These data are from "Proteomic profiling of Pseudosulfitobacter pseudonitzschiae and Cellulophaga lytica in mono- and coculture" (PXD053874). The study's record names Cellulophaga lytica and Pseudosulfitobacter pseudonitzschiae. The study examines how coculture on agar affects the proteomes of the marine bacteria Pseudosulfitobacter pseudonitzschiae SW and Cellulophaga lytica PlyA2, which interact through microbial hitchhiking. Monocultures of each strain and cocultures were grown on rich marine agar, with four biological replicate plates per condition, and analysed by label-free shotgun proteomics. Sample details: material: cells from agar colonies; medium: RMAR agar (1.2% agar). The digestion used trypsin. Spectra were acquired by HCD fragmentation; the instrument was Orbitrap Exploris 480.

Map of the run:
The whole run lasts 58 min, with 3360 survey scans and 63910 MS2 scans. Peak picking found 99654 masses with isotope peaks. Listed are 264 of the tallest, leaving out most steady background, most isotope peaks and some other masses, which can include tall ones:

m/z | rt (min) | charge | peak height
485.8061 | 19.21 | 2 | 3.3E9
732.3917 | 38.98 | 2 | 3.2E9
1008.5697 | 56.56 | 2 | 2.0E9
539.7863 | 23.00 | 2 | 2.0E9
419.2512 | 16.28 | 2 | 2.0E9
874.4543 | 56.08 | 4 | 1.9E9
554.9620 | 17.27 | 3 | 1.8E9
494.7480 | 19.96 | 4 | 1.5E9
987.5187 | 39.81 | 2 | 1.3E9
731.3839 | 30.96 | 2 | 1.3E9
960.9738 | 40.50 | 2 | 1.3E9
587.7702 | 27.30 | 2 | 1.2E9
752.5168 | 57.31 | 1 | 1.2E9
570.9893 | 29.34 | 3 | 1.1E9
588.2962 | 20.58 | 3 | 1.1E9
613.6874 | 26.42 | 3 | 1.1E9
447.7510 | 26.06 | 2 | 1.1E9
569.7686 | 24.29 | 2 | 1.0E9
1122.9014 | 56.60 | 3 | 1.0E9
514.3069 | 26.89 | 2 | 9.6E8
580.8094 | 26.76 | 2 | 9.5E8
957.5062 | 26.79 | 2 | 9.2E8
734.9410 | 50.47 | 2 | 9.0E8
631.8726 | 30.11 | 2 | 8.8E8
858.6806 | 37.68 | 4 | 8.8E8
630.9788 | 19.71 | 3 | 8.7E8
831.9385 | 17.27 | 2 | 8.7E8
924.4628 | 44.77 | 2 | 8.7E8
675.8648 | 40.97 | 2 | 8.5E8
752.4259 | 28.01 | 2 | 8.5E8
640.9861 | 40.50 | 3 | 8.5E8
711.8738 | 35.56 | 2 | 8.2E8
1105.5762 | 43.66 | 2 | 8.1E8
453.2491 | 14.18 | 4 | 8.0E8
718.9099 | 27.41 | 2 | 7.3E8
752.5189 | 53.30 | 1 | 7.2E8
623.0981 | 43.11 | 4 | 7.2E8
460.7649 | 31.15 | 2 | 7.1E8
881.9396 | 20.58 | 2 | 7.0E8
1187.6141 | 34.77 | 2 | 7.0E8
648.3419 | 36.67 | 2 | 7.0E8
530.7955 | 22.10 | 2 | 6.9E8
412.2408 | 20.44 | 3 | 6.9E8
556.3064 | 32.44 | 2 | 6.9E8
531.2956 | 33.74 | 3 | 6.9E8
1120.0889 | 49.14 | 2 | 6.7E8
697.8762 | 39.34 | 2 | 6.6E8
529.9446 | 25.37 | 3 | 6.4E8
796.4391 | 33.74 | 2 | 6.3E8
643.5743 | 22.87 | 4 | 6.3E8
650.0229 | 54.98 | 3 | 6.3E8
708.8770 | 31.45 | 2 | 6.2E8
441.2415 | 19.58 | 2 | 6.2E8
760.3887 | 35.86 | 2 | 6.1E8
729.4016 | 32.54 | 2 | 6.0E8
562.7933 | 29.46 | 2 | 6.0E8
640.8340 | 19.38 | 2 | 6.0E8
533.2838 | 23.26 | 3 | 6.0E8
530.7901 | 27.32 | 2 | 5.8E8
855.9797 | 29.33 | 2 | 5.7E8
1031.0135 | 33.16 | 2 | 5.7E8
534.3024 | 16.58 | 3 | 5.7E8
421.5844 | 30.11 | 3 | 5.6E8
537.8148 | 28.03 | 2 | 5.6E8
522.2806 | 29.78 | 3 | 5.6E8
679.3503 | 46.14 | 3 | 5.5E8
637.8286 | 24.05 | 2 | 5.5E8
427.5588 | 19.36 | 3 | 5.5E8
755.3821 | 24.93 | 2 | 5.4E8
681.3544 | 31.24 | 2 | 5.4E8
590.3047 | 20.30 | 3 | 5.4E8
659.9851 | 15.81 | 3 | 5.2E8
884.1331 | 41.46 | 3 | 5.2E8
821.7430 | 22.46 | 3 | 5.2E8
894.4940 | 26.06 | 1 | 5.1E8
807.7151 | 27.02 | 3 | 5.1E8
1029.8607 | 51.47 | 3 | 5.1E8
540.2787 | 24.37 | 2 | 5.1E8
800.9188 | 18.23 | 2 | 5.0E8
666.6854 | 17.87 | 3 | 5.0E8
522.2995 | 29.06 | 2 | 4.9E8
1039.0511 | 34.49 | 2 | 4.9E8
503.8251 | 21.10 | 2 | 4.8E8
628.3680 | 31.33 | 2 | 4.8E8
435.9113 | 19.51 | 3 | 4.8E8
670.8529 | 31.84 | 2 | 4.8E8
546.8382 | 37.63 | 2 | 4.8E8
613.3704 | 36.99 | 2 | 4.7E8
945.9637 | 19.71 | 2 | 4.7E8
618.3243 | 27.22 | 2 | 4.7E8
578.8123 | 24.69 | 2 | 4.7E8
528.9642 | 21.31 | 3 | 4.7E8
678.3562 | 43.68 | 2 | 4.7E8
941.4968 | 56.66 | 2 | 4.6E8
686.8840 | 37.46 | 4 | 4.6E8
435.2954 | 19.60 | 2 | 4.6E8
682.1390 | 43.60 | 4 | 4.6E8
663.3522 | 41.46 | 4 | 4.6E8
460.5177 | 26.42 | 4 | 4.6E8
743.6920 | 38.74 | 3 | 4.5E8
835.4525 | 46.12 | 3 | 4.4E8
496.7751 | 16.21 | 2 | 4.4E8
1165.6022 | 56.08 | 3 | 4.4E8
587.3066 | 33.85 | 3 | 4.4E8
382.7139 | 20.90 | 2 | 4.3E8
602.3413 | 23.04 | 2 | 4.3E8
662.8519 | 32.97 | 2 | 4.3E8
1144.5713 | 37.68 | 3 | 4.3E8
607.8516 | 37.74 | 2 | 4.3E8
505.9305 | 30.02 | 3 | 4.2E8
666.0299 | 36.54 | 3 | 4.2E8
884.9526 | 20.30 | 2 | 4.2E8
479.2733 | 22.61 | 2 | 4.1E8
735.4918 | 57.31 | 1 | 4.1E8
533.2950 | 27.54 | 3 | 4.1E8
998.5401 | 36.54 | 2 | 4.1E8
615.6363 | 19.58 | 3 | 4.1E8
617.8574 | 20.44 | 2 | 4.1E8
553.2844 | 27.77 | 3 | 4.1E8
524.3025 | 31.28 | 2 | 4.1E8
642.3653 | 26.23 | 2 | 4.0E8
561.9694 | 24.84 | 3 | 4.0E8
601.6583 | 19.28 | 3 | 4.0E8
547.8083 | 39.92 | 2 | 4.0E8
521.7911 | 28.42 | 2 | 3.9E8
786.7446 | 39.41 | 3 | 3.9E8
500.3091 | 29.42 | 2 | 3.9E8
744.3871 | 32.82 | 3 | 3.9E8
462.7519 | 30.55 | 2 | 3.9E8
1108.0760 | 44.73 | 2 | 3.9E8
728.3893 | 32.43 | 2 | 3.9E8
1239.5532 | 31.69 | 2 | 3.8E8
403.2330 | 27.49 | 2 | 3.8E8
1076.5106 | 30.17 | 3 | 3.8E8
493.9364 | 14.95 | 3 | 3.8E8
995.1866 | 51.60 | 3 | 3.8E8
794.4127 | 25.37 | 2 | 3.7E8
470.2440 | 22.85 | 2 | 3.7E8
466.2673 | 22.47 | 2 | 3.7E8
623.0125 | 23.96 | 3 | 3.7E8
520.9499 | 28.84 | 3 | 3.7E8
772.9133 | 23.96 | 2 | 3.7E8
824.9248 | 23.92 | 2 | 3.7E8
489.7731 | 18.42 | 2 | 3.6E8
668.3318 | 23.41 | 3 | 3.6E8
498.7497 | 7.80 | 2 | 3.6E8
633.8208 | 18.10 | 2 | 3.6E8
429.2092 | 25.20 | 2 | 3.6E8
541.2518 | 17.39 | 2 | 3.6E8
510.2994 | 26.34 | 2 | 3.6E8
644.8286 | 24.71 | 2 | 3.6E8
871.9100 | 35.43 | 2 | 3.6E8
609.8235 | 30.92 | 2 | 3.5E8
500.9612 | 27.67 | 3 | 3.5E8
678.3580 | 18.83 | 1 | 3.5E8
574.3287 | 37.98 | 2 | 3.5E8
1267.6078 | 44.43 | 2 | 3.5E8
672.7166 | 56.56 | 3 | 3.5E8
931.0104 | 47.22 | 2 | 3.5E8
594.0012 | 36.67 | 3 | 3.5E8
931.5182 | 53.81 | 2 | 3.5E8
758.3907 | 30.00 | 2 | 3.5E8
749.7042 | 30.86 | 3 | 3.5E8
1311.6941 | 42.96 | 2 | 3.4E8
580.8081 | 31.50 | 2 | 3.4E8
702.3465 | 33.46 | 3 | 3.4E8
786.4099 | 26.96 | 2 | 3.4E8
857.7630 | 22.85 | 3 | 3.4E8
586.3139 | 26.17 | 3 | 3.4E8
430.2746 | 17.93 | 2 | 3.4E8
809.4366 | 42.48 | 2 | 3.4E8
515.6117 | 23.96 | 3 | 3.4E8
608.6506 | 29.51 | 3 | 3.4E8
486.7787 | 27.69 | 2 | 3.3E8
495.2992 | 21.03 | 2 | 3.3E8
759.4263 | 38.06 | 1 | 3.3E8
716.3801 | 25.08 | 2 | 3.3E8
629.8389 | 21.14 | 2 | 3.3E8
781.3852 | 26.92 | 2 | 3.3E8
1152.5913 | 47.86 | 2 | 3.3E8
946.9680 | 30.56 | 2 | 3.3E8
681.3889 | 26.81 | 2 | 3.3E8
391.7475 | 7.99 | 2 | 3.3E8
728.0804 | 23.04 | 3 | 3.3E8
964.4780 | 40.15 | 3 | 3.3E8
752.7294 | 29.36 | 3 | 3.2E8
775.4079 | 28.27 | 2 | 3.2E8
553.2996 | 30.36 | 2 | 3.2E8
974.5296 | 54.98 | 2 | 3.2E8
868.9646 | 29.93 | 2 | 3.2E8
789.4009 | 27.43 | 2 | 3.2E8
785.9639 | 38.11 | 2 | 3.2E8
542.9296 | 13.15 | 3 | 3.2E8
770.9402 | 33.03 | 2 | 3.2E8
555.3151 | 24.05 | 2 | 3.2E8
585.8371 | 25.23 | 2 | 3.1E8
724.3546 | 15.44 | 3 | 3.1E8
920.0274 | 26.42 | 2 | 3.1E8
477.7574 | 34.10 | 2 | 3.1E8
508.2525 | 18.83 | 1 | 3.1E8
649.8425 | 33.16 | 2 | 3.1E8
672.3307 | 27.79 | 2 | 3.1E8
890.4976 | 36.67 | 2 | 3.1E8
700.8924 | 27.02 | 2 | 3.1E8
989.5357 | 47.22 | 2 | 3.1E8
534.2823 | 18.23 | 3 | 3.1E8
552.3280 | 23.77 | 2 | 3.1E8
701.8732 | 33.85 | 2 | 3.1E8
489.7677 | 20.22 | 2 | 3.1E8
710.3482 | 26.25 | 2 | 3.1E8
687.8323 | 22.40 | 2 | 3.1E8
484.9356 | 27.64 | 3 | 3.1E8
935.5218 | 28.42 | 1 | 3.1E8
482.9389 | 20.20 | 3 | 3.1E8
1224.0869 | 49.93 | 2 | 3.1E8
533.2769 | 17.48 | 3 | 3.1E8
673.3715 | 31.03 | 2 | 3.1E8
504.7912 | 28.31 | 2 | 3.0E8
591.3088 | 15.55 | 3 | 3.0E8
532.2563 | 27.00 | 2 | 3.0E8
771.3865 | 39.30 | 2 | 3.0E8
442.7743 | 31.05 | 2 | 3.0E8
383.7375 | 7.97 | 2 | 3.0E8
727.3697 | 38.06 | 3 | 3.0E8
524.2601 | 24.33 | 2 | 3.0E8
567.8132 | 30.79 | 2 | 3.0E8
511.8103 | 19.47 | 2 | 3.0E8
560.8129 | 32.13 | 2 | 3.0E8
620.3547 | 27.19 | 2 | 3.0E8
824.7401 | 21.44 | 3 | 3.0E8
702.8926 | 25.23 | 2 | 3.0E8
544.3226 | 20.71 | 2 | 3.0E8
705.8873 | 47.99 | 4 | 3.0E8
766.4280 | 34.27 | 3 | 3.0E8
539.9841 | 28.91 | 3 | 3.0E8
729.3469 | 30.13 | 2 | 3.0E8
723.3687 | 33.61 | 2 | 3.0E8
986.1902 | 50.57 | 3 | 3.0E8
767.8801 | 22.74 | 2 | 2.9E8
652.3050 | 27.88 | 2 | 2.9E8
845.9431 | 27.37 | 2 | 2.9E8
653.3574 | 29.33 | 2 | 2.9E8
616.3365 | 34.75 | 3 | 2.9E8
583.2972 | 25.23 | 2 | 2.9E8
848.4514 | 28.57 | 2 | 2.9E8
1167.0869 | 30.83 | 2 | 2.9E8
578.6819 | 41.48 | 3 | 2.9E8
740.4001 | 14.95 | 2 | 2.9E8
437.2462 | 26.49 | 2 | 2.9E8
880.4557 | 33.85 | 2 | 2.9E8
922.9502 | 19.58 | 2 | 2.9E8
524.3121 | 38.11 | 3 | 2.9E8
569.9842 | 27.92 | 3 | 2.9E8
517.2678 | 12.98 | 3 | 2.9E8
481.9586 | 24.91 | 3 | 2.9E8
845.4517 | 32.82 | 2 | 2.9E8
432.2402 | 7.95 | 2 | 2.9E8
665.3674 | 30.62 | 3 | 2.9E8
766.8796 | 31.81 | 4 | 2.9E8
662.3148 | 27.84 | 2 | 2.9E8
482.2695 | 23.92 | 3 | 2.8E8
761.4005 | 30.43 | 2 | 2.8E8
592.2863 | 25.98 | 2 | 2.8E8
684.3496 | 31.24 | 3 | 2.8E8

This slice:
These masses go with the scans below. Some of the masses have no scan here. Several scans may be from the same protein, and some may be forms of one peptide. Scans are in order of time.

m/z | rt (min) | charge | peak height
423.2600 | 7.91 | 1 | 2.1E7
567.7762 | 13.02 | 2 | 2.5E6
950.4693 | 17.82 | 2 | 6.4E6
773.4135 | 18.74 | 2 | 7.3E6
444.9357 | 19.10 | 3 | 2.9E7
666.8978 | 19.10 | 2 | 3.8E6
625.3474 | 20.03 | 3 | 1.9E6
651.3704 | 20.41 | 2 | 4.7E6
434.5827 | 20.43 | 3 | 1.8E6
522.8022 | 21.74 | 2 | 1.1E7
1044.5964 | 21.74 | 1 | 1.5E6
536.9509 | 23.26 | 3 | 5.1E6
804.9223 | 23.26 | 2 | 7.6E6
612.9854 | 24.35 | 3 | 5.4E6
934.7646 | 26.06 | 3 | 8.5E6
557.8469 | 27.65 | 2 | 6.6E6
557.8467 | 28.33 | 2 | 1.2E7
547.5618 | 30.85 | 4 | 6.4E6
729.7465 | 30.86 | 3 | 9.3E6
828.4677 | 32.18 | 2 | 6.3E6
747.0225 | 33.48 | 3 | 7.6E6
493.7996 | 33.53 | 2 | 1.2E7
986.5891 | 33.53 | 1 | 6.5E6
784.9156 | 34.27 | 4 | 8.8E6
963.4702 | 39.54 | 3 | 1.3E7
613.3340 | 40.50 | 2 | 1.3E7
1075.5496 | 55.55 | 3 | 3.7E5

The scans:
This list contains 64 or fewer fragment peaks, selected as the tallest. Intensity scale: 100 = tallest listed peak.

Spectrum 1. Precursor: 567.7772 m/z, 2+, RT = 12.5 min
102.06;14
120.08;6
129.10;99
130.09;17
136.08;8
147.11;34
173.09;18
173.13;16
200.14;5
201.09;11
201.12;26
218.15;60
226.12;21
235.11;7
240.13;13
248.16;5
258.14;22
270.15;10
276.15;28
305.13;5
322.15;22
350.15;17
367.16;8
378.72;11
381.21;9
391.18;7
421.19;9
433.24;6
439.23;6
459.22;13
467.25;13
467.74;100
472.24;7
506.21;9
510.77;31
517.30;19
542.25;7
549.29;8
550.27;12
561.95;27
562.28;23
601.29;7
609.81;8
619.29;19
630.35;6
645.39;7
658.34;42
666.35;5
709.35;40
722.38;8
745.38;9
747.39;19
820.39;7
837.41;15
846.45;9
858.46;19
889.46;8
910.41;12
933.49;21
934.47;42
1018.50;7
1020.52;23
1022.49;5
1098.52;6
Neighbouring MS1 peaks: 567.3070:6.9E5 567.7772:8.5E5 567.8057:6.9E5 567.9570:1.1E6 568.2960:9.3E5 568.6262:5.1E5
Candidate peptides: not identified
A peptide near this m/z would explain some peaks: ISSVKLDDEK (2+, m/z 567.31): y1 147.11, b2 201.12, y2 276.15, y3 391.18, y4 506.21, y5 619.29, y6 747.39, y7 846.45, b8 858.46, y8 933.49, y9 1020.52

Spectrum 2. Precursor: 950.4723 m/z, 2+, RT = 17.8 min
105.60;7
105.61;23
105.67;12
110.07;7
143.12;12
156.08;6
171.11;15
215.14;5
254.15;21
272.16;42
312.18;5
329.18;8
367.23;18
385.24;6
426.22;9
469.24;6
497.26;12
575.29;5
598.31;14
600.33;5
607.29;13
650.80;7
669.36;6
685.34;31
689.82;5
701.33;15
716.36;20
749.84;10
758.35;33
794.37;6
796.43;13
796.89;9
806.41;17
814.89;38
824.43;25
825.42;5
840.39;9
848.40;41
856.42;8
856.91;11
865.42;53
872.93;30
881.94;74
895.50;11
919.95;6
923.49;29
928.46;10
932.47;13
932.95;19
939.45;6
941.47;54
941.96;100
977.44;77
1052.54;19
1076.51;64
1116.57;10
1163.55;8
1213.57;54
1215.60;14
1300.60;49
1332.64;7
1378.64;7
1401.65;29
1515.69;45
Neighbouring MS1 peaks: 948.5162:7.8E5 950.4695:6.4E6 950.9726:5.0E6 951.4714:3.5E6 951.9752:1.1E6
Candidate peptides:
1. AGYPAKVHAAGQADDTATR: 30%
Protein: P-type Cu(2+) transporter (JQX14_20975, A0A9Q2S2A7, Pseudosulfitobacter pseudonitzschiae), if the peptide is right
Annotated peaks: [(1076.51, "y11"), (1213.57, "y12"), (607.29, "y12²⁺"), (895.50, "b9"), (941.47, "precursor-H2O²⁺"), (941.96, "precursor-NH3²⁺"), (110.07, "Imm-H")]

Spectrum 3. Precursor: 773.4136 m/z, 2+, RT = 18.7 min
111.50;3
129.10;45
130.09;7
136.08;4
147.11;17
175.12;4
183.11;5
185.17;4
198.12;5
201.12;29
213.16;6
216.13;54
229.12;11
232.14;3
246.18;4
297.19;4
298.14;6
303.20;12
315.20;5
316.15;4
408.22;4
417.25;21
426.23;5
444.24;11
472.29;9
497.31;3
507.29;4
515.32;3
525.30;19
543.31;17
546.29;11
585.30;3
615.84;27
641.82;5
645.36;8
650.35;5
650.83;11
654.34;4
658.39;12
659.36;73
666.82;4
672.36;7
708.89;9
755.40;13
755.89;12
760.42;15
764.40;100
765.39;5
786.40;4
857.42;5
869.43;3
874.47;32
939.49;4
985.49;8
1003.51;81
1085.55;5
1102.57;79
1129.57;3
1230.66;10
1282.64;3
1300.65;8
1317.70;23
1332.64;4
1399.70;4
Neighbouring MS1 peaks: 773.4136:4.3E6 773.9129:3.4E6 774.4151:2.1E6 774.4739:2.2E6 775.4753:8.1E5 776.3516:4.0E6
Candidate peptides:
1. EVSKVENTLENGVK: 99%
Protein: Ferredoxin--NAD(+) reductase (Celly_2487, F0RI23)
Annotated peaks: [(147.11, "y1"), (246.18, "y2"), (303.20, "y3"), (417.25, "y4"), (546.29, "y5"), (760.42, "y7"), (874.47, "y8"), (1003.51, "y9"), (1102.57, "y10"), (1230.66, "y11"), (615.84, "y11²⁺"), (1317.70, "y12"), (659.36, "y12²⁺"), (708.89, "y13²⁺"), (229.12, "b2"), (316.15, "b3"), (444.24, "b4"), (543.31, "b5"), (672.36, "b6"), (786.40, "b7"), (1129.57, "b10"), (1300.65, "b12"), (1399.70, "b13"), (129.10, "y1-H2O"), (130.09, "y1-NH3"), (985.49, "y9-H2O"), (1085.55, "y10-NH3"), (650.35, "y12-H2O²⁺"), (298.14, "b3-H2O"), (426.23, "b4-H2O"), (525.30, "b5-H2O"), (654.34, "b6-H2O"), (869.43, "b8-H2O"), (1282.64, "b12-H2O"), (641.82, "b12-H2O²⁺"), (201.12, "a2"), (515.32, "a5"), (764.40, "precursor-H2O²⁺"), (198.12, "internal SK-H2O"), (216.13, "internal SK"), (297.19, "internal VSK-H2O"), (315.20, "internal VSK")]

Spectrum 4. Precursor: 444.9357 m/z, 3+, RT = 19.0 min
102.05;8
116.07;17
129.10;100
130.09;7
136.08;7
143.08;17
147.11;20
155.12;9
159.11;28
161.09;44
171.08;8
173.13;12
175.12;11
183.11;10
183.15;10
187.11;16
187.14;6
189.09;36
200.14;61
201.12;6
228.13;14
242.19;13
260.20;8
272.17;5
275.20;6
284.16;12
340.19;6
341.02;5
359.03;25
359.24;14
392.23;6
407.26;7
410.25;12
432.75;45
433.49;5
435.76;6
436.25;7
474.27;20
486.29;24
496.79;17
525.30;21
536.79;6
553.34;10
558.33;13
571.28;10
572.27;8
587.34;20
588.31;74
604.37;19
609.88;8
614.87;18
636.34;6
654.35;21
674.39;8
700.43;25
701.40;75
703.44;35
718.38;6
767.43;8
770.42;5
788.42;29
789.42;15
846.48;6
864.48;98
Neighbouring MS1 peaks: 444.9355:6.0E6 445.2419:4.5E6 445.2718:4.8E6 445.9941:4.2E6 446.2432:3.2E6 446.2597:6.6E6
Candidate peptides:
1. NLLKPIESYKK: 99%
Protein: Ferredoxin--NAD(+) reductase (Celly_2487, F0RI23)
Annotated peaks: [(147.11, "y1"), (275.20, "y2"), (525.30, "y4"), (654.35, "y5"), (767.43, "y6"), (864.48, "y7"), (432.75, "y7²⁺"), (496.79, "y8²⁺"), (553.34, "y9²⁺"), (609.88, "y10²⁺"), (228.13, "b2"), (129.10, "y1-H2O"), (130.09, "y1-NH3"), (636.34, "y5-H2O"), (846.48, "y7-H2O"), (200.14, "a2"), (340.19, "internal PIE"), (718.38, "internal PIESYK"), (102.05, "Imm-E"), (136.08, "Imm-Y")]

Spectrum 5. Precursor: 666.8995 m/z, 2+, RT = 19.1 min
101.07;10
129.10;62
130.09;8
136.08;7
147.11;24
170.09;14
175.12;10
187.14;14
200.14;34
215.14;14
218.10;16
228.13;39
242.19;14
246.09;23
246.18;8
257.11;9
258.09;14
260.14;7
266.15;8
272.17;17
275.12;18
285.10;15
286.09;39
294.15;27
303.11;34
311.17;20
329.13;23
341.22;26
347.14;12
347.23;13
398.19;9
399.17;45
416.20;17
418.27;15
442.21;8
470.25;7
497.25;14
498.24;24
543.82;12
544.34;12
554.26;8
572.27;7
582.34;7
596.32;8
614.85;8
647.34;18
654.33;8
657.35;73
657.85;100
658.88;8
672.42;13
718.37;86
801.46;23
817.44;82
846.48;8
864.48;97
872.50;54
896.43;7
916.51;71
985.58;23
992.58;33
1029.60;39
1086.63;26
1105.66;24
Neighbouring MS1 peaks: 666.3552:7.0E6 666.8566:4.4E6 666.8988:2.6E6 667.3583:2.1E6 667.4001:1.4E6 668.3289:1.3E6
The same neutral mass as scan 4, at another charge and at about the same time. Recurring here: scan 4's b2, y1 and y7.
Candidate peptides:
1. NLLKPIESYKK: 75%
Protein: Ferredoxin--NAD(+) reductase (Celly_2487, F0RI23), if the peptide is right
Annotated peaks: [(147.11, "y1"), (864.48, "y7"), (992.58, "y8"), (1105.66, "y9"), (228.13, "b2"), (341.22, "b3"), (129.10, "y1-H2O"), (130.09, "y1-NH3"), (846.48, "y7-H2O"), (200.14, "a2"), (136.08, "Imm-Y")]

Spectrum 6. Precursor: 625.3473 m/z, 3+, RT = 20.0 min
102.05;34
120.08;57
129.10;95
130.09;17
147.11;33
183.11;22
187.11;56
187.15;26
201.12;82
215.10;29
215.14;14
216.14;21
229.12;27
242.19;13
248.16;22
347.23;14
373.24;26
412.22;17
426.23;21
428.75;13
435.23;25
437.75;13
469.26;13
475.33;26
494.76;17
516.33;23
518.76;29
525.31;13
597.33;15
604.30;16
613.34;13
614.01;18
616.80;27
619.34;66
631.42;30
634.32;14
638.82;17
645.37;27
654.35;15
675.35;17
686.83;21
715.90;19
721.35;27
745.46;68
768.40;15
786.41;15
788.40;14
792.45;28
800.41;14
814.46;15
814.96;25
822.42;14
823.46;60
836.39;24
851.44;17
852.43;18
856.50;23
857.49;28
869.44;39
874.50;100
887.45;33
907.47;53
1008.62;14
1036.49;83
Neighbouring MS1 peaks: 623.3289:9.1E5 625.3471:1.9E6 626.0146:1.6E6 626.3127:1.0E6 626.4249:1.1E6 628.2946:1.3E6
Compared with scan 3, the neutral mass is about 328.21 Da heavier. Recurring here: scan 3's b2, b7 and y1. Moved by the same mass, divided by the ion's charge: scan 3's y3 to 631.42 (y6 here), y4 to 745.46 (y7 here), y5 to 874.50 (y8 here), y12²⁺ to 823.46 (y15²⁺ here).
Candidate peptides:
1. EVSKVENTLENGVKVTK: 99%
Protein: Ferredoxin--NAD(+) reductase (Celly_2487, F0RI23)
Annotated peaks: [(147.11, "y1"), (248.16, "y2"), (347.23, "y3"), (475.33, "y4"), (631.42, "y6"), (745.46, "y7"), (373.24, "y7²⁺"), (874.50, "y8"), (437.75, "y8²⁺"), (715.90, "y13²⁺"), (823.46, "y15²⁺"), (229.12, "b2"), (786.41, "b7"), (887.45, "b8"), (129.10, "y1-H2O"), (130.09, "y1-NH3"), (856.50, "y8-H2O"), (857.49, "y8-NH3"), (428.75, "y8-H2O²⁺"), (814.46, "y15-H2O²⁺"), (814.96, "y15-NH3²⁺"), (426.23, "b4-H2O"), (525.31, "b5-H2O"), (654.35, "b6-H2O"), (768.40, "b7-H2O"), (869.44, "b8-H2O"), (435.23, "b8-H2O²⁺"), (102.05, "a1"), (201.12, "a2"), (619.34, "precursor-H2O³⁺"), (187.11, "internal VS"), (187.15, "internal TL-CO"), (215.14, "internal TL"), (216.14, "internal SK")]

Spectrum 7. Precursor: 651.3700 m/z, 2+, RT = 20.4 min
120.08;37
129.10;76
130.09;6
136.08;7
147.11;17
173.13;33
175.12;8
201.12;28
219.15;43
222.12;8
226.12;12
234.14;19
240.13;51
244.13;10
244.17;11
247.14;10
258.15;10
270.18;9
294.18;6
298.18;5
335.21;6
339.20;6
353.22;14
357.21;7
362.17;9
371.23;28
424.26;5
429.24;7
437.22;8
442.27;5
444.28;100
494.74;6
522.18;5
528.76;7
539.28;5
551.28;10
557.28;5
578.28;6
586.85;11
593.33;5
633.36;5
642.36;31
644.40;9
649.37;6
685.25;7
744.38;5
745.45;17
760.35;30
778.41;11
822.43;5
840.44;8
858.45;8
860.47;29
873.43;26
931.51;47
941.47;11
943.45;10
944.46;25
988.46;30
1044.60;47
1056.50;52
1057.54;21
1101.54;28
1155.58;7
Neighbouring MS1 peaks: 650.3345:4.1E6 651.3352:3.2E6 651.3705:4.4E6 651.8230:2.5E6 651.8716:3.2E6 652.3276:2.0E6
Candidate peptides:
1. EKLADTSIPLSK: 99%
Protein: Ferredoxin--NAD(+) reductase (Celly_2487, F0RI23)
Annotated peaks: [(147.11, "y1"), (234.14, "y2"), (444.28, "y4"), (644.40, "y6"), (745.45, "y7"), (860.47, "y8"), (931.51, "y9"), (1044.60, "y10"), (586.85, "y11²⁺"), (258.15, "b2"), (371.23, "b3"), (442.27, "b4"), (858.45, "b8"), (129.10, "y1-H2O"), (130.09, "y1-NH3"), (240.13, "b2-H2O"), (353.22, "b3-H2O"), (424.26, "b4-H2O"), (539.28, "b5-H2O"), (840.44, "b8-H2O"), (642.36, "precursor-H2O²⁺"), (173.13, "internal SI-CO"), (201.12, "internal SI"), (298.18, "internal SIP")]
Probable second peptide in the scan: FVDYENYKPK (2+, m/z 651.82): y2 244.17, b2 247.14, b3 362.17, y5 649.37, y6 778.41, y7 941.47, y8 1056.50, y9 1155.58

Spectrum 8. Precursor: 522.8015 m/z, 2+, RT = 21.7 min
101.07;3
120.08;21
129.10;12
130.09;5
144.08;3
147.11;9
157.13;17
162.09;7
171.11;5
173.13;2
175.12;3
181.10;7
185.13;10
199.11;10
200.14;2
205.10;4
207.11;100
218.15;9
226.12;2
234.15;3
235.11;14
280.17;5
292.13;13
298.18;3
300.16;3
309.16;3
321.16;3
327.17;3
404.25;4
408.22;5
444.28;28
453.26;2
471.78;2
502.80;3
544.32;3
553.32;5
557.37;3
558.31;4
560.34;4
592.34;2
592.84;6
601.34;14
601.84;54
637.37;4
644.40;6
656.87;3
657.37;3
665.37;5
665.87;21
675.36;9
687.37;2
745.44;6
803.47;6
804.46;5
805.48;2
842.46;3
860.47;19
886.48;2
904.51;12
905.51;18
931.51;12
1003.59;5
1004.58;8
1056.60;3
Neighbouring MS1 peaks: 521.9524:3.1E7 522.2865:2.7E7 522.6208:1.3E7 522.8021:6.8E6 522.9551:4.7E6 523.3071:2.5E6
Against scan 7, the neutral mass is about 257.14 Da lighter. Shared peaks include that scan's y1, y2, y4, y6, y7, y8 and y9. Moved by the same mass: scan 7's b4 to 185.13 (b2 here).
Candidate peptides:
1. LADTSIPLSK: 99%
Protein: Ferredoxin--NAD(+) reductase (Celly_2487, F0RI23)
Annotated peaks: [(147.11, "y1"), (234.15, "y2"), (444.28, "y4"), (557.37, "y5"), (644.40, "y6"), (745.44, "y7"), (860.47, "y8"), (931.51, "y9"), (185.13, "b2"), (300.16, "b3"), (129.10, "y1-H2O"), (130.09, "y1-NH3"), (842.46, "y8-H2O"), (157.13, "a2"), (280.17, "internal SIP-H2O"), (298.18, "internal SIP")]

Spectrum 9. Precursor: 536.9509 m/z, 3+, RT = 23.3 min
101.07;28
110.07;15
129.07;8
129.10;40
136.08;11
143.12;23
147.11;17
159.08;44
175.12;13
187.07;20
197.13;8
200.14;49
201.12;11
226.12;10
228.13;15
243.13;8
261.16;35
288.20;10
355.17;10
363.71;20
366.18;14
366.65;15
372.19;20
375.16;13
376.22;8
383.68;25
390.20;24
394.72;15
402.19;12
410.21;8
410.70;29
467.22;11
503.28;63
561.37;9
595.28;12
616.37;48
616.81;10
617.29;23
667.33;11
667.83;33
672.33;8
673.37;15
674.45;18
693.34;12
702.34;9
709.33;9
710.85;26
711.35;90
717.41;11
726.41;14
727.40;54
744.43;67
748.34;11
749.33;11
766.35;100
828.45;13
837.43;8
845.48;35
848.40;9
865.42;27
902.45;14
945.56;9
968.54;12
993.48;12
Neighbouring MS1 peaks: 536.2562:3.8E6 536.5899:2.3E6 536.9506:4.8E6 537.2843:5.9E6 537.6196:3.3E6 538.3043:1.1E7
Candidate peptides:
1. DLHTQNGVQILENK: 99%
Protein: Ferredoxin--NAD(+) reductase (Celly_2487, F0RI23)
Annotated peaks: [(147.11, "y1"), (261.16, "y2"), (390.20, "y3"), (503.28, "y4"), (616.37, "y5"), (744.43, "y6"), (366.18, "b3"), (467.22, "b4"), (595.28, "b5"), (709.33, "b6"), (355.17, "b6²⁺"), (766.35, "b7"), (383.68, "b7²⁺"), (865.42, "b8"), (993.48, "b9"), (129.10, "y1-H2O"), (372.19, "y3-H2O"), (726.41, "y6-H2O"), (727.40, "y6-NH3"), (363.71, "y6-H2O²⁺"), (748.34, "b7-H2O"), (375.16, "b7-NH3²⁺"), (848.40, "b8-NH3"), (201.12, "a2"), (200.14, "internal VQ-CO"), (228.13, "internal VQ"), (243.13, "internal LE"), (101.07, "Imm-Q"), (110.07, "Imm-H")]

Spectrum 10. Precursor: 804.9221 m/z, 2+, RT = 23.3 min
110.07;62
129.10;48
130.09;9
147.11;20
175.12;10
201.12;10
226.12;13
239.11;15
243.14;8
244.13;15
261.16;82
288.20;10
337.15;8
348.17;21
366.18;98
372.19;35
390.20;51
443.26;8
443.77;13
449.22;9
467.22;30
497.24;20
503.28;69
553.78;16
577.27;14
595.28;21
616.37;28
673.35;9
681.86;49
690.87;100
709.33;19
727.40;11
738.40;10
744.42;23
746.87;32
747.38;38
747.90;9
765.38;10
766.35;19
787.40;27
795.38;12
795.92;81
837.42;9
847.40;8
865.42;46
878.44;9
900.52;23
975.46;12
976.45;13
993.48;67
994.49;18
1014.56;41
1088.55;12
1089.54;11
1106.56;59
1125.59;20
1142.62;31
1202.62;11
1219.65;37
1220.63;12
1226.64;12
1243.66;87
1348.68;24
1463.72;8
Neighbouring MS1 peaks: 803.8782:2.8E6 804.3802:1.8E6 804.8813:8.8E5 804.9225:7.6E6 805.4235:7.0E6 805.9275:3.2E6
Same neutral mass as scan 9, in a different charge state and at about the same time. Shared peaks include that scan's b8, b9, y1, y2, y3, y4, y5 and y6.
Candidate peptides:
1. DLHTQNGVQILENK: 99%
Protein: Ferredoxin--NAD(+) reductase (Celly_2487, F0RI23)
Annotated peaks: [(147.11, "y1"), (261.16, "y2"), (390.20, "y3"), (503.28, "y4"), (616.37, "y5"), (744.42, "y6"), (900.52, "y8"), (1014.56, "y9"), (1142.62, "y10"), (1243.66, "y11"), (690.87, "y12²⁺"), (366.18, "b3"), (467.22, "b4"), (595.28, "b5"), (709.33, "b6"), (766.35, "b7"), (865.42, "b8"), (993.48, "b9"), (497.24, "b9²⁺"), (1106.56, "b10"), (553.78, "b10²⁺"), (1219.65, "b11"), (1348.68, "b12"), (129.10, "y1-H2O"), (130.09, "y1-NH3"), (244.13, "y2-NH3"), (372.19, "y3-H2O"), (727.40, "y6-NH3"), (1125.59, "y10-NH3"), (1226.64, "y11-NH3"), (681.86, "y12-H2O²⁺"), (738.40, "y13-H2O²⁺"), (348.17, "b3-H2O"), (449.22, "b4-H2O"), (577.27, "b5-H2O"), (847.40, "b8-H2O"), (975.46, "b9-H2O"), (976.45, "b9-NH3"), (1088.55, "b10-H2O"), (1089.54, "b10-NH3"), (1202.62, "b11-NH3"), (201.12, "a2"), (837.42, "a8"), (795.92, "precursor-H2O²⁺"), (239.11, "internal HT"), (110.07, "Imm-H")]

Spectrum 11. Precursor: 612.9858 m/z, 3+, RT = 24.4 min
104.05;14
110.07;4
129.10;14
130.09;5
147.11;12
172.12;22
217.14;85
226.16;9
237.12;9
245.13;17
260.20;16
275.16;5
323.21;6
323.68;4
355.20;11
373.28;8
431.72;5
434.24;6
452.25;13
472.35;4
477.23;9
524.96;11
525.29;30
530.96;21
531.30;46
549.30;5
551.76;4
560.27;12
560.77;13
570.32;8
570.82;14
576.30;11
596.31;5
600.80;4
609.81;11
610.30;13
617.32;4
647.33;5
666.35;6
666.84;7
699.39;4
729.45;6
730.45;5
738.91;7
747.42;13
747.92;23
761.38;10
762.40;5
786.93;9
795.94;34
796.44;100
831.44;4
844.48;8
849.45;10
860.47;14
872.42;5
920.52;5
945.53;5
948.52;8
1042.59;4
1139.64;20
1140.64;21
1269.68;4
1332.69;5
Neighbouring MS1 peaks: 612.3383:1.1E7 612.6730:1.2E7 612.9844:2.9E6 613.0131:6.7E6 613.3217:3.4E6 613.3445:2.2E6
Candidate peptides:
1. TYVRLESVQNAVDQSK: 90%
Protein: Ferredoxin--NAD(+) reductase (Celly_2487, F0RI23)
Annotated peaks: [(147.11, "y1"), (477.23, "y4"), (576.30, "y5"), (647.33, "y6"), (761.38, "y7"), (786.93, "y14²⁺"), (849.45, "b7"), (948.52, "b8"), (129.10, "y1-H2O"), (130.09, "y1-NH3"), (872.42, "y8-NH3"), (831.44, "b7-H2O"), (237.12, "a2"), (920.52, "a8")]
Probable second peptide in the scan: MLPPKEPPTDEQVILK (3+, m/z 612.34): b2 245.13, y2 260.20, y3 373.28, y4 472.35, y6 729.45, y7 844.48, y8 945.53, y9 1042.59, y10 1139.64

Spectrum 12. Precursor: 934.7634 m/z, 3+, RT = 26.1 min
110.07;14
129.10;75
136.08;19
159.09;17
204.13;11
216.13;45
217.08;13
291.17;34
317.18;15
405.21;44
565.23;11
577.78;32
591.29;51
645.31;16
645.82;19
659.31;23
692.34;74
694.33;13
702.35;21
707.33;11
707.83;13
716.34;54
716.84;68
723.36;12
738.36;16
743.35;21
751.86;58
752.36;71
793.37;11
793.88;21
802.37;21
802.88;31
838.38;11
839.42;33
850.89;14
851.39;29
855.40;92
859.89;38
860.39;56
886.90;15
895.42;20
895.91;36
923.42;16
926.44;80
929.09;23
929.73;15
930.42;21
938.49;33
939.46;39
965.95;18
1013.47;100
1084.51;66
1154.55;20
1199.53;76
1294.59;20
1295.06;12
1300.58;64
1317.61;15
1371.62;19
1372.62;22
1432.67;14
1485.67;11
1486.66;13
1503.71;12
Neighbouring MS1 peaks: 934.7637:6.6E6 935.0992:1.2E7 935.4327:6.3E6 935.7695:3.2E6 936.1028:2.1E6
Candidate peptides: no peptide assigned

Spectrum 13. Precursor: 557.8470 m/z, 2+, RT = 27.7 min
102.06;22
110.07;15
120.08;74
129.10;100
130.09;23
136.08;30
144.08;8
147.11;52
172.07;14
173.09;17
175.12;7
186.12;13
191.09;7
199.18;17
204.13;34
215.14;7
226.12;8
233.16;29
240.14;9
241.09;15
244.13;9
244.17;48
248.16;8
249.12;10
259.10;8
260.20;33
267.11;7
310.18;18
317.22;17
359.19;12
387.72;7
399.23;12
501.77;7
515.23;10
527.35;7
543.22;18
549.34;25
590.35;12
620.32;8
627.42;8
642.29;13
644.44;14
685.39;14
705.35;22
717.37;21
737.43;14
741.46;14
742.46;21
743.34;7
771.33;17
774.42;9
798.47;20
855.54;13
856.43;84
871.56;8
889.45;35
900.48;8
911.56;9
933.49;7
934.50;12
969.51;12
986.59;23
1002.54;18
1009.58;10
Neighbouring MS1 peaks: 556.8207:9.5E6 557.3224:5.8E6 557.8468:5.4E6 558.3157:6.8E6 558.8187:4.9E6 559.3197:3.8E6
Candidate peptides:
1. KDNITLLLGK: 99%
Protein: Ferredoxin--NAD(+) reductase (Celly_2487, F0RI23)
Annotated peaks: [(147.11, "y1"), (204.13, "y2"), (317.22, "y3"), (644.44, "y6"), (871.56, "y8"), (986.59, "y9"), (244.13, "b2"), (685.39, "b6"), (798.47, "b7"), (911.56, "b8"), (129.10, "y1-H2O"), (130.09, "y1-NH3"), (186.12, "y2-H2O"), (226.12, "b2-H2O"), (549.34, "precursor-NH3²⁺")]
Probable second peptide in the scan: LLDGRWDIK (2+, m/z 558.32): y2 260.20, b4 399.23, y6 774.42, b7 856.43, y7 889.45, y8 1002.54

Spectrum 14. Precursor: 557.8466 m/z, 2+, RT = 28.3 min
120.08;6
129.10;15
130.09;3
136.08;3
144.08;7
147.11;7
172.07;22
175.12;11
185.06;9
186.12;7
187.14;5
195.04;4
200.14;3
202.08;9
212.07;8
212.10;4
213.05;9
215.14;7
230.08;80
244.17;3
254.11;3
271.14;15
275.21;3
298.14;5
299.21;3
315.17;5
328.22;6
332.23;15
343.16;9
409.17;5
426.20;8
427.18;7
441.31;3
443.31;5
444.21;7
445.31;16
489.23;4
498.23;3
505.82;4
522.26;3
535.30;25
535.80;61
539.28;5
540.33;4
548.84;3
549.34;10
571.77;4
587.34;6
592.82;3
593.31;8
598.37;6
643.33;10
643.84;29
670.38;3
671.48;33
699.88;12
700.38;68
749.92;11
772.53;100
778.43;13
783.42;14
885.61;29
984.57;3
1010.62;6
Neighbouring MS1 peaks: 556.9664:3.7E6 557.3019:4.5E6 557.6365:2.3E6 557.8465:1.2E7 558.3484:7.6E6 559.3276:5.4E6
Candidate peptides:
1. DNITLLLGKK: 99%
Protein: Ferredoxin--NAD(+) reductase (Celly_2487, F0RI23)
Annotated peaks: [(147.11, "y1"), (275.21, "y2"), (332.23, "y3"), (445.31, "y4"), (671.48, "y6"), (772.53, "y7"), (885.61, "y8"), (443.31, "y8²⁺"), (230.08, "b2"), (343.16, "b3"), (444.21, "b4"), (670.38, "b6"), (129.10, "y1-H2O"), (130.09, "y1-NH3"), (212.07, "b2-H2O"), (213.05, "b2-NH3"), (426.20, "b4-H2O"), (427.18, "b4-NH3"), (539.28, "b5-H2O"), (202.08, "a2"), (315.17, "a3"), (548.84, "precursor-H2O²⁺"), (549.34, "precursor-NH3²⁺"), (186.12, "internal GK"), (187.14, "internal IT-CO"), (215.14, "internal IT"), (299.21, "internal LGK"), (328.22, "internal ITL"), (441.31, "internal ITLL")]

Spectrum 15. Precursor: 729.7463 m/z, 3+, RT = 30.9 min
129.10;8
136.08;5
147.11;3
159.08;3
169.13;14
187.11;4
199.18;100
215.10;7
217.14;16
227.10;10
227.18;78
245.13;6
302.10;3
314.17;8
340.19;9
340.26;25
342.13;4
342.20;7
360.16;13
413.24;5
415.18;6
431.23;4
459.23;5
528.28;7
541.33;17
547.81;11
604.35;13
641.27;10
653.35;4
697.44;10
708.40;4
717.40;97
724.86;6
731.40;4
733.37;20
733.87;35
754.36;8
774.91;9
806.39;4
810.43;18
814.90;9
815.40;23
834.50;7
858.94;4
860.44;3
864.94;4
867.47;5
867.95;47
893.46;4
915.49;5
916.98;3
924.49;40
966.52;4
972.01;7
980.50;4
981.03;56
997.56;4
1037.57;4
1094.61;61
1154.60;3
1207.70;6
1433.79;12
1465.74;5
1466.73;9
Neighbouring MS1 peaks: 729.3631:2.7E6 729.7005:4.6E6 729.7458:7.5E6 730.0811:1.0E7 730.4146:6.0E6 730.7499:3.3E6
Candidate peptides:
1. IILIDADPELPYHRPPLSK: 99%
Protein: Ferredoxin--NAD(+) reductase (Celly_2487, F0RI23)
Annotated peaks: [(147.11, "y1"), (541.33, "y5"), (697.44, "y6"), (834.50, "y7"), (997.56, "y8"), (1094.61, "y9"), (547.81, "y9²⁺"), (1207.70, "y10"), (604.35, "y10²⁺"), (1433.79, "y12"), (717.40, "y12²⁺"), (774.91, "y13²⁺"), (810.43, "y14²⁺"), (867.95, "y15²⁺"), (924.49, "y16²⁺"), (981.03, "y17²⁺"), (1037.57, "y18²⁺"), (227.18, "b2"), (340.26, "b3"), (129.10, "y1-H2O"), (708.40, "y12-H2O²⁺"), (858.94, "y15-H2O²⁺"), (915.49, "y16-H2O²⁺"), (199.18, "a2"), (227.10, "internal PE"), (302.10, "internal DAD"), (340.19, "internal PEL"), (342.13, "internal DPE"), (342.20, "internal LID"), (413.24, "internal LIDA"), (415.18, "internal IDAD"), (136.08, "Imm-Y")]

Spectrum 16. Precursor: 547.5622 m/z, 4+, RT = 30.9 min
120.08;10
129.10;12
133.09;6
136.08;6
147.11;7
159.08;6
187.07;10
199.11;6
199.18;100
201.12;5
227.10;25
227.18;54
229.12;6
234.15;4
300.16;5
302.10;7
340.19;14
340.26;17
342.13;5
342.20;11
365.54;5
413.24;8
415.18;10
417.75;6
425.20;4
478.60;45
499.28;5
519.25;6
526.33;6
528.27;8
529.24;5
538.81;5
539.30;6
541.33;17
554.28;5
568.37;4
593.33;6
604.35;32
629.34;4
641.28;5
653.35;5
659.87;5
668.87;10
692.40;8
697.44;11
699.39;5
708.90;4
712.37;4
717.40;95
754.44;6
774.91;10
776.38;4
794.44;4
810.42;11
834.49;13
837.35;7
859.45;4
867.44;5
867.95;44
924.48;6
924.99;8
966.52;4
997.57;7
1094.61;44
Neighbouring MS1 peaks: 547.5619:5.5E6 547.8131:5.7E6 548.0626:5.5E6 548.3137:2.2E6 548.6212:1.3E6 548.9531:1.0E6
Same neutral mass as scan 15, at another charge and at about the same time. Recurring here: scan 15's y7, y9, y10²⁺, y12²⁺, y13²⁺, y14²⁺, y15²⁺ and y16²⁺.
Candidate peptides:
1. IILIDADPELPYHRPPLSK: 99%
Protein: Ferredoxin--NAD(+) reductase (Celly_2487, F0RI23)
Annotated peaks: [(147.11, "y1"), (234.15, "y2"), (541.33, "y5"), (697.44, "y6"), (834.49, "y7"), (417.75, "y7²⁺"), (499.28, "y8²⁺"), (1094.61, "y9"), (365.54, "y9³⁺"), (604.35, "y10²⁺"), (668.87, "y11²⁺"), (717.40, "y12²⁺"), (478.60, "y12³⁺"), (774.91, "y13²⁺"), (810.42, "y14²⁺"), (867.95, "y15²⁺"), (924.48, "y16²⁺"), (227.18, "b2"), (340.26, "b3"), (568.37, "b5"), (754.44, "b7"), (129.10, "y1-H2O"), (538.81, "y9-H2O²⁺"), (539.30, "y9-NH3²⁺"), (659.87, "y11-H2O²⁺"), (199.18, "a2"), (159.08, "internal DA-CO"), (187.07, "internal DA"), (199.11, "internal PE-CO"), (201.12, "internal LS"), (227.10, "internal PE"), (229.12, "internal ID"), (300.16, "internal IDA"), (302.10, "internal DAD"), (340.19, "internal PEL"), (342.13, "internal DPE"), (342.20, "internal LID"), (413.24, "internal LIDA"), (415.18, "internal IDAD"), (554.28, "internal PYHR"), (136.08, "Imm-Y")]

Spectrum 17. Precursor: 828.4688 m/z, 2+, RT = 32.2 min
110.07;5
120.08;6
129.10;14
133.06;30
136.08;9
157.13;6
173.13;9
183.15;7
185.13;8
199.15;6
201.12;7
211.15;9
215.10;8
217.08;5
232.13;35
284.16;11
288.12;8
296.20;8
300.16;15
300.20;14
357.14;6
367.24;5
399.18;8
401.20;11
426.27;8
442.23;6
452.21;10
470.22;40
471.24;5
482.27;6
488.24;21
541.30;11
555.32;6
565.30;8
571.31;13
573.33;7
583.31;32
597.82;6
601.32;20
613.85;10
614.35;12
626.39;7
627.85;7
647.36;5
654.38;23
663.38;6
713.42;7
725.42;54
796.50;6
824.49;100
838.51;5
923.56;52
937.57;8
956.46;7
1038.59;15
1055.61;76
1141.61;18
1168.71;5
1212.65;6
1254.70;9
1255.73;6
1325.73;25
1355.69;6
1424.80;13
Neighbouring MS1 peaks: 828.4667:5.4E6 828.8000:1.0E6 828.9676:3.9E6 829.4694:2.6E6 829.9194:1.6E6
Against scan 8, the neutral mass is about 611.33 Da heavier. Recurring here: that scan's b2 and b3. Moved by the same mass: that scan's y4 to 1055.61 (y10 here), y5 to 1168.71 (y11 here), y6 to 1255.73 (y12 here).
Candidate peptides:
1. LADTSIPLSKDIAVVN: 99%
Protein: Ferredoxin--NAD(+) reductase (Celly_2487, F0RI23)
Annotated peaks: [(133.06, "y1"), (232.13, "y2"), (1055.61, "y10"), (1168.71, "y11"), (1255.73, "y12"), (185.13, "b2"), (300.16, "b3"), (401.20, "b4"), (488.24, "b5"), (601.32, "b6"), (1141.61, "b11"), (571.31, "b11²⁺"), (1254.70, "b12"), (627.85, "b12²⁺"), (1325.73, "b13"), (663.38, "b13²⁺"), (1424.80, "b14"), (215.10, "y2-NH3"), (1038.59, "y10-NH3"), (470.22, "b5-H2O"), (583.31, "b6-H2O"), (157.13, "a2"), (573.33, "a6"), (173.13, "internal SI-CO"), (183.15, "internal IP-CO"), (199.15, "internal VV"), (201.12, "internal SI"), (211.15, "internal IP"), (217.08, "internal DT"), (288.12, "internal ADT"), (426.27, "internal PLSK"), (541.30, "internal PLSKD"), (654.38, "internal PLSKDI")]

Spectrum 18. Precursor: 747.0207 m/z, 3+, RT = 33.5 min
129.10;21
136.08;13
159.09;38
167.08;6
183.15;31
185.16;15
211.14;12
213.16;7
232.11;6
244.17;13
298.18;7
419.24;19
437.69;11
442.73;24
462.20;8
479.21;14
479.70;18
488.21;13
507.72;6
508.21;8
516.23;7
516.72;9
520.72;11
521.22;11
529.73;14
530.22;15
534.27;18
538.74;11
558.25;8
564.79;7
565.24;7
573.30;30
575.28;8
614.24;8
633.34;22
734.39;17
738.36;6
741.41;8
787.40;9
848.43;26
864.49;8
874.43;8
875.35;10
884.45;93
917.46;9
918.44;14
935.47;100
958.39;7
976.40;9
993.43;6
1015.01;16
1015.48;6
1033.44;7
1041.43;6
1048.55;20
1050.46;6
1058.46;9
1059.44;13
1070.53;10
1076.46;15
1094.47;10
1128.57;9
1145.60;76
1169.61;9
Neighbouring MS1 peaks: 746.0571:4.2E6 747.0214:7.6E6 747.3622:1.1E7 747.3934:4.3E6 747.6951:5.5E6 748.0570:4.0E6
Candidate peptides: no peptide assigned
A peptide near this m/z would explain some peaks: QMYAHFNTTPISNTVDLMR (3+, m/z 747.03): y3 419.24, y4 534.27, y5 633.34, y6 734.39, y7 848.43, b8 993.43, y9 1048.55, b9 1094.47, y10 1145.60

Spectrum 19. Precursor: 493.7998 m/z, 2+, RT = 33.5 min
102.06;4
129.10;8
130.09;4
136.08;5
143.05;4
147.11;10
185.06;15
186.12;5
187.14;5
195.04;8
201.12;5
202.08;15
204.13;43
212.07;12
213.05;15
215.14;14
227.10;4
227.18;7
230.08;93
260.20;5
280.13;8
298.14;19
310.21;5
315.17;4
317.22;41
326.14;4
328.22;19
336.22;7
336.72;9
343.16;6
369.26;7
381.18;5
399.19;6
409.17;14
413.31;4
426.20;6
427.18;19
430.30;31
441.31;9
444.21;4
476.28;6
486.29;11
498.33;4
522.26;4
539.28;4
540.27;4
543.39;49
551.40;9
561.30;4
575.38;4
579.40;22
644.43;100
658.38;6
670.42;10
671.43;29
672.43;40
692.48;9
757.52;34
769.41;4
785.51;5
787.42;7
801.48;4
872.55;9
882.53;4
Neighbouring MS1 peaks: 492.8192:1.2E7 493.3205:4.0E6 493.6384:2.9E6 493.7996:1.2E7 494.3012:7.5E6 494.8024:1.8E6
Compared with scan 14, the neutral mass is about 128.09 Da lighter. Shared peaks include scan 14's b2, b3, b4 and y1. Moved by the same mass: scan 14's y3 to 204.13 (y2 here), y4 to 317.22 (y3 here), y6 to 543.39 (y5 here), y7 to 644.43 (y6 here), y8 to 757.52 (y7 here).
Candidate peptides:
1. DNITLLLGK: 99%
Protein: Ferredoxin--NAD(+) reductase (Celly_2487, F0RI23)
Annotated peaks: [(147.11, "y1"), (204.13, "y2"), (317.22, "y3"), (430.30, "y4"), (543.39, "y5"), (644.43, "y6"), (757.52, "y7"), (230.08, "b2"), (343.16, "b3"), (444.21, "b4"), (129.10, "y1-H2O"), (130.09, "y1-NH3"), (186.12, "y2-H2O"), (212.07, "b2-H2O"), (213.05, "b2-NH3"), (326.14, "b3-NH3"), (426.20, "b4-H2O"), (427.18, "b4-NH3"), (539.28, "b5-H2O"), (540.27, "b5-NH3"), (202.08, "a2"), (315.17, "a3"), (187.14, "internal IT-CO"), (215.14, "internal IT"), (227.18, "internal LL"), (310.21, "internal ITL-H2O"), (328.22, "internal ITL"), (441.31, "internal ITLL")]

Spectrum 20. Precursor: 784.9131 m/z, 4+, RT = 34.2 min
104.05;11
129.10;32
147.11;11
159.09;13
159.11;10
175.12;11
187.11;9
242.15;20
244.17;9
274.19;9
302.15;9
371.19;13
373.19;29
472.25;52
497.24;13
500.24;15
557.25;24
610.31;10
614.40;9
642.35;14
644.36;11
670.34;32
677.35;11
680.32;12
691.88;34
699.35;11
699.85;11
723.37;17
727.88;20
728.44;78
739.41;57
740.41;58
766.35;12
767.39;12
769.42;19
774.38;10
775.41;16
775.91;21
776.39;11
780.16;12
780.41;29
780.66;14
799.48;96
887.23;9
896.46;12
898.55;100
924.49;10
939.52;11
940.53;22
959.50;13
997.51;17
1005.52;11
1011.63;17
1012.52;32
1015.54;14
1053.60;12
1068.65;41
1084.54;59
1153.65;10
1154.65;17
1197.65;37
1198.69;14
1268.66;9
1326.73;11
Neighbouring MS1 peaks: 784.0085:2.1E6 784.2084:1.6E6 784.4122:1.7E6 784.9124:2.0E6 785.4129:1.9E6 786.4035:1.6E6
Candidate peptides: unknown

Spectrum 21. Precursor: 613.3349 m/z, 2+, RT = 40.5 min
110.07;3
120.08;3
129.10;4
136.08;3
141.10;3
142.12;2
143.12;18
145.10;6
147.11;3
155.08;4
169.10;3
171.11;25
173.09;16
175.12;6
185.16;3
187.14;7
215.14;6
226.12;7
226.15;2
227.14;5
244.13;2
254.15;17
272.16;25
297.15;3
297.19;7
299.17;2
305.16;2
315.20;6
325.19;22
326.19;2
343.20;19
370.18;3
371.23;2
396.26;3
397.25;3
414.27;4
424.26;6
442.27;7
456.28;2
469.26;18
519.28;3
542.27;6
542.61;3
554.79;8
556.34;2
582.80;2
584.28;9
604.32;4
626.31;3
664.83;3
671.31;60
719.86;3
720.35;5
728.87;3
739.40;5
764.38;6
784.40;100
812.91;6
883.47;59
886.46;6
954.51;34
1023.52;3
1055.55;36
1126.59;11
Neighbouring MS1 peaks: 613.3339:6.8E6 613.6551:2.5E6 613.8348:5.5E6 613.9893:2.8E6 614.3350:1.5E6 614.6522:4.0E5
Candidate peptides:
1. VATAVISDFFR: 99%
Protein: Ferredoxin--NAD(+) reductase (Celly_2487, F0RI23)
Annotated peaks: [(175.12, "y1"), (469.26, "y3"), (584.28, "y4"), (671.31, "y5"), (784.40, "y6"), (883.47, "y7"), (954.51, "y8"), (1055.55, "y9"), (1126.59, "y10"), (171.11, "b2"), (272.16, "b3"), (343.20, "b4"), (442.27, "b5"), (305.16, "y2-NH3"), (519.28, "y9-H2O²⁺"), (554.79, "y10-H2O²⁺"), (254.15, "b3-H2O"), (325.19, "b4-H2O"), (424.26, "b5-H2O"), (739.40, "b8-H2O"), (886.46, "b9-H2O"), (143.12, "a2"), (315.20, "a4"), (414.27, "a5"), (604.32, "precursor-H2O²⁺"), (145.10, "internal AT-CO"), (155.08, "internal AT-H2O"), (173.09, "internal AT"), (226.12, "internal ATA-H2O"), (244.13, "internal ATA"), (371.23, "internal AVIS"), (120.08, "Imm-F")]

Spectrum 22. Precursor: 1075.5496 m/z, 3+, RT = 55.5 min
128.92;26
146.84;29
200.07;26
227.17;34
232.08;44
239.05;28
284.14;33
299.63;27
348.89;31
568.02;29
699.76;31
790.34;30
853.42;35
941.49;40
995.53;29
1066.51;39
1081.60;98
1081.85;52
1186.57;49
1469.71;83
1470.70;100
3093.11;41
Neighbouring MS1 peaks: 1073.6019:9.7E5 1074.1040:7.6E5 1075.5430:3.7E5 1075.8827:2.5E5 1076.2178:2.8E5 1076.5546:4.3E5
Candidate peptides:
1. IIAANIC[+71.0371]GNPLIYNTIPWFWSDQYNVK: 60%
Protein: Ferredoxin--NAD(+) reductase (Celly_2487, F0RI23), if the peptide is right
Annotated peaks: [(853.42, "y7"), (1186.57, "y9"), (1469.71, "y11"), (227.17, "b2"), (941.49, "b9")]

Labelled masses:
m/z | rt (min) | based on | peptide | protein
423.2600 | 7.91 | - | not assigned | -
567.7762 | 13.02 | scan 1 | not assigned | -
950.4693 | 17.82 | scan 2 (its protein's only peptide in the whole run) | AGYPAKVHAAGQADDTATR (only a guess) | P-type Cu(2+) transporter (A0A9Q2S2A7), if the peptide is right (rests on one peptide)
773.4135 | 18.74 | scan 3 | EVSKVENTLENGVK | Ferredoxin--NAD(+) reductase (F0RI23)
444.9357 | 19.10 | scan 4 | NLLKPIESYKK | Ferredoxin--NAD(+) reductase (F0RI23)
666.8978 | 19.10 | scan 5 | NLLKPIESYKK (uncertain) | Ferredoxin--NAD(+) reductase (F0RI23), if the peptide is right
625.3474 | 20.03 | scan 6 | EVSKVENTLENGVKVTK | Ferredoxin--NAD(+) reductase (F0RI23)
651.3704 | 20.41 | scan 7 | EKLADTSIPLSK | Ferredoxin--NAD(+) reductase (F0RI23)
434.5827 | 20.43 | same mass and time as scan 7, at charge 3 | EKLADTSIPLSK | Ferredoxin--NAD(+) reductase (F0RI23)
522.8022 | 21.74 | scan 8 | LADTSIPLSK | Ferredoxin--NAD(+) reductase (F0RI23)
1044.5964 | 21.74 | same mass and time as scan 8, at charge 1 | LADTSIPLSK | Ferredoxin--NAD(+) reductase (F0RI23)
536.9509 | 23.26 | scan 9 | DLHTQNGVQILENK | Ferredoxin--NAD(+) reductase (F0RI23)
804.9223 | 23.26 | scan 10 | DLHTQNGVQILENK | Ferredoxin--NAD(+) reductase (F0RI23)
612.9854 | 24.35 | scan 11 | TYVRLESVQNAVDQSK | Ferredoxin--NAD(+) reductase (F0RI23)
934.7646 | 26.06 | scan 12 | not assigned | -
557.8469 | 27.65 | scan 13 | KDNITLLLGK | Ferredoxin--NAD(+) reductase (F0RI23)
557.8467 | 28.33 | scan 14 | DNITLLLGKK | Ferredoxin--NAD(+) reductase (F0RI23)
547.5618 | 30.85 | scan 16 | IILIDADPELPYHRPPLSK | Ferredoxin--NAD(+) reductase (F0RI23)
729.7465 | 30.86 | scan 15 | IILIDADPELPYHRPPLSK | Ferredoxin--NAD(+) reductase (F0RI23)
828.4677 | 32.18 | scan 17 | LADTSIPLSKDIAVVN | Ferredoxin--NAD(+) reductase (F0RI23)
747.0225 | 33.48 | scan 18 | not assigned | -
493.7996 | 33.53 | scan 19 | DNITLLLGK | Ferredoxin--NAD(+) reductase (F0RI23)
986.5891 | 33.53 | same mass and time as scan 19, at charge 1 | DNITLLLGK | Ferredoxin--NAD(+) reductase (F0RI23)
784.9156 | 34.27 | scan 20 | not assigned | -
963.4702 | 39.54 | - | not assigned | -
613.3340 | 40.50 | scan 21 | VATAVISDFFR | Ferredoxin--NAD(+) reductase (F0RI23)
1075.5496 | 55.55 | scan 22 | IIAANIC[+71.0371]GNPLIYNTIPWFWSDQYNVK (uncertain) | Ferredoxin--NAD(+) reductase (F0RI23), if the peptide is right

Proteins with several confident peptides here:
- Scans 3, 4, 6, 7, 8, 9, 10, 11, 13, 14, 15, 16, 17, 19 and 21: 13 peptides of Ferredoxin--NAD(+) reductase (Celly_2487, F0RI23). These scans cover residues 33-51, 62-82, 188-229, 296-311 and 401-418 of its 418 residues. Scans 5 and 22 may belong here too.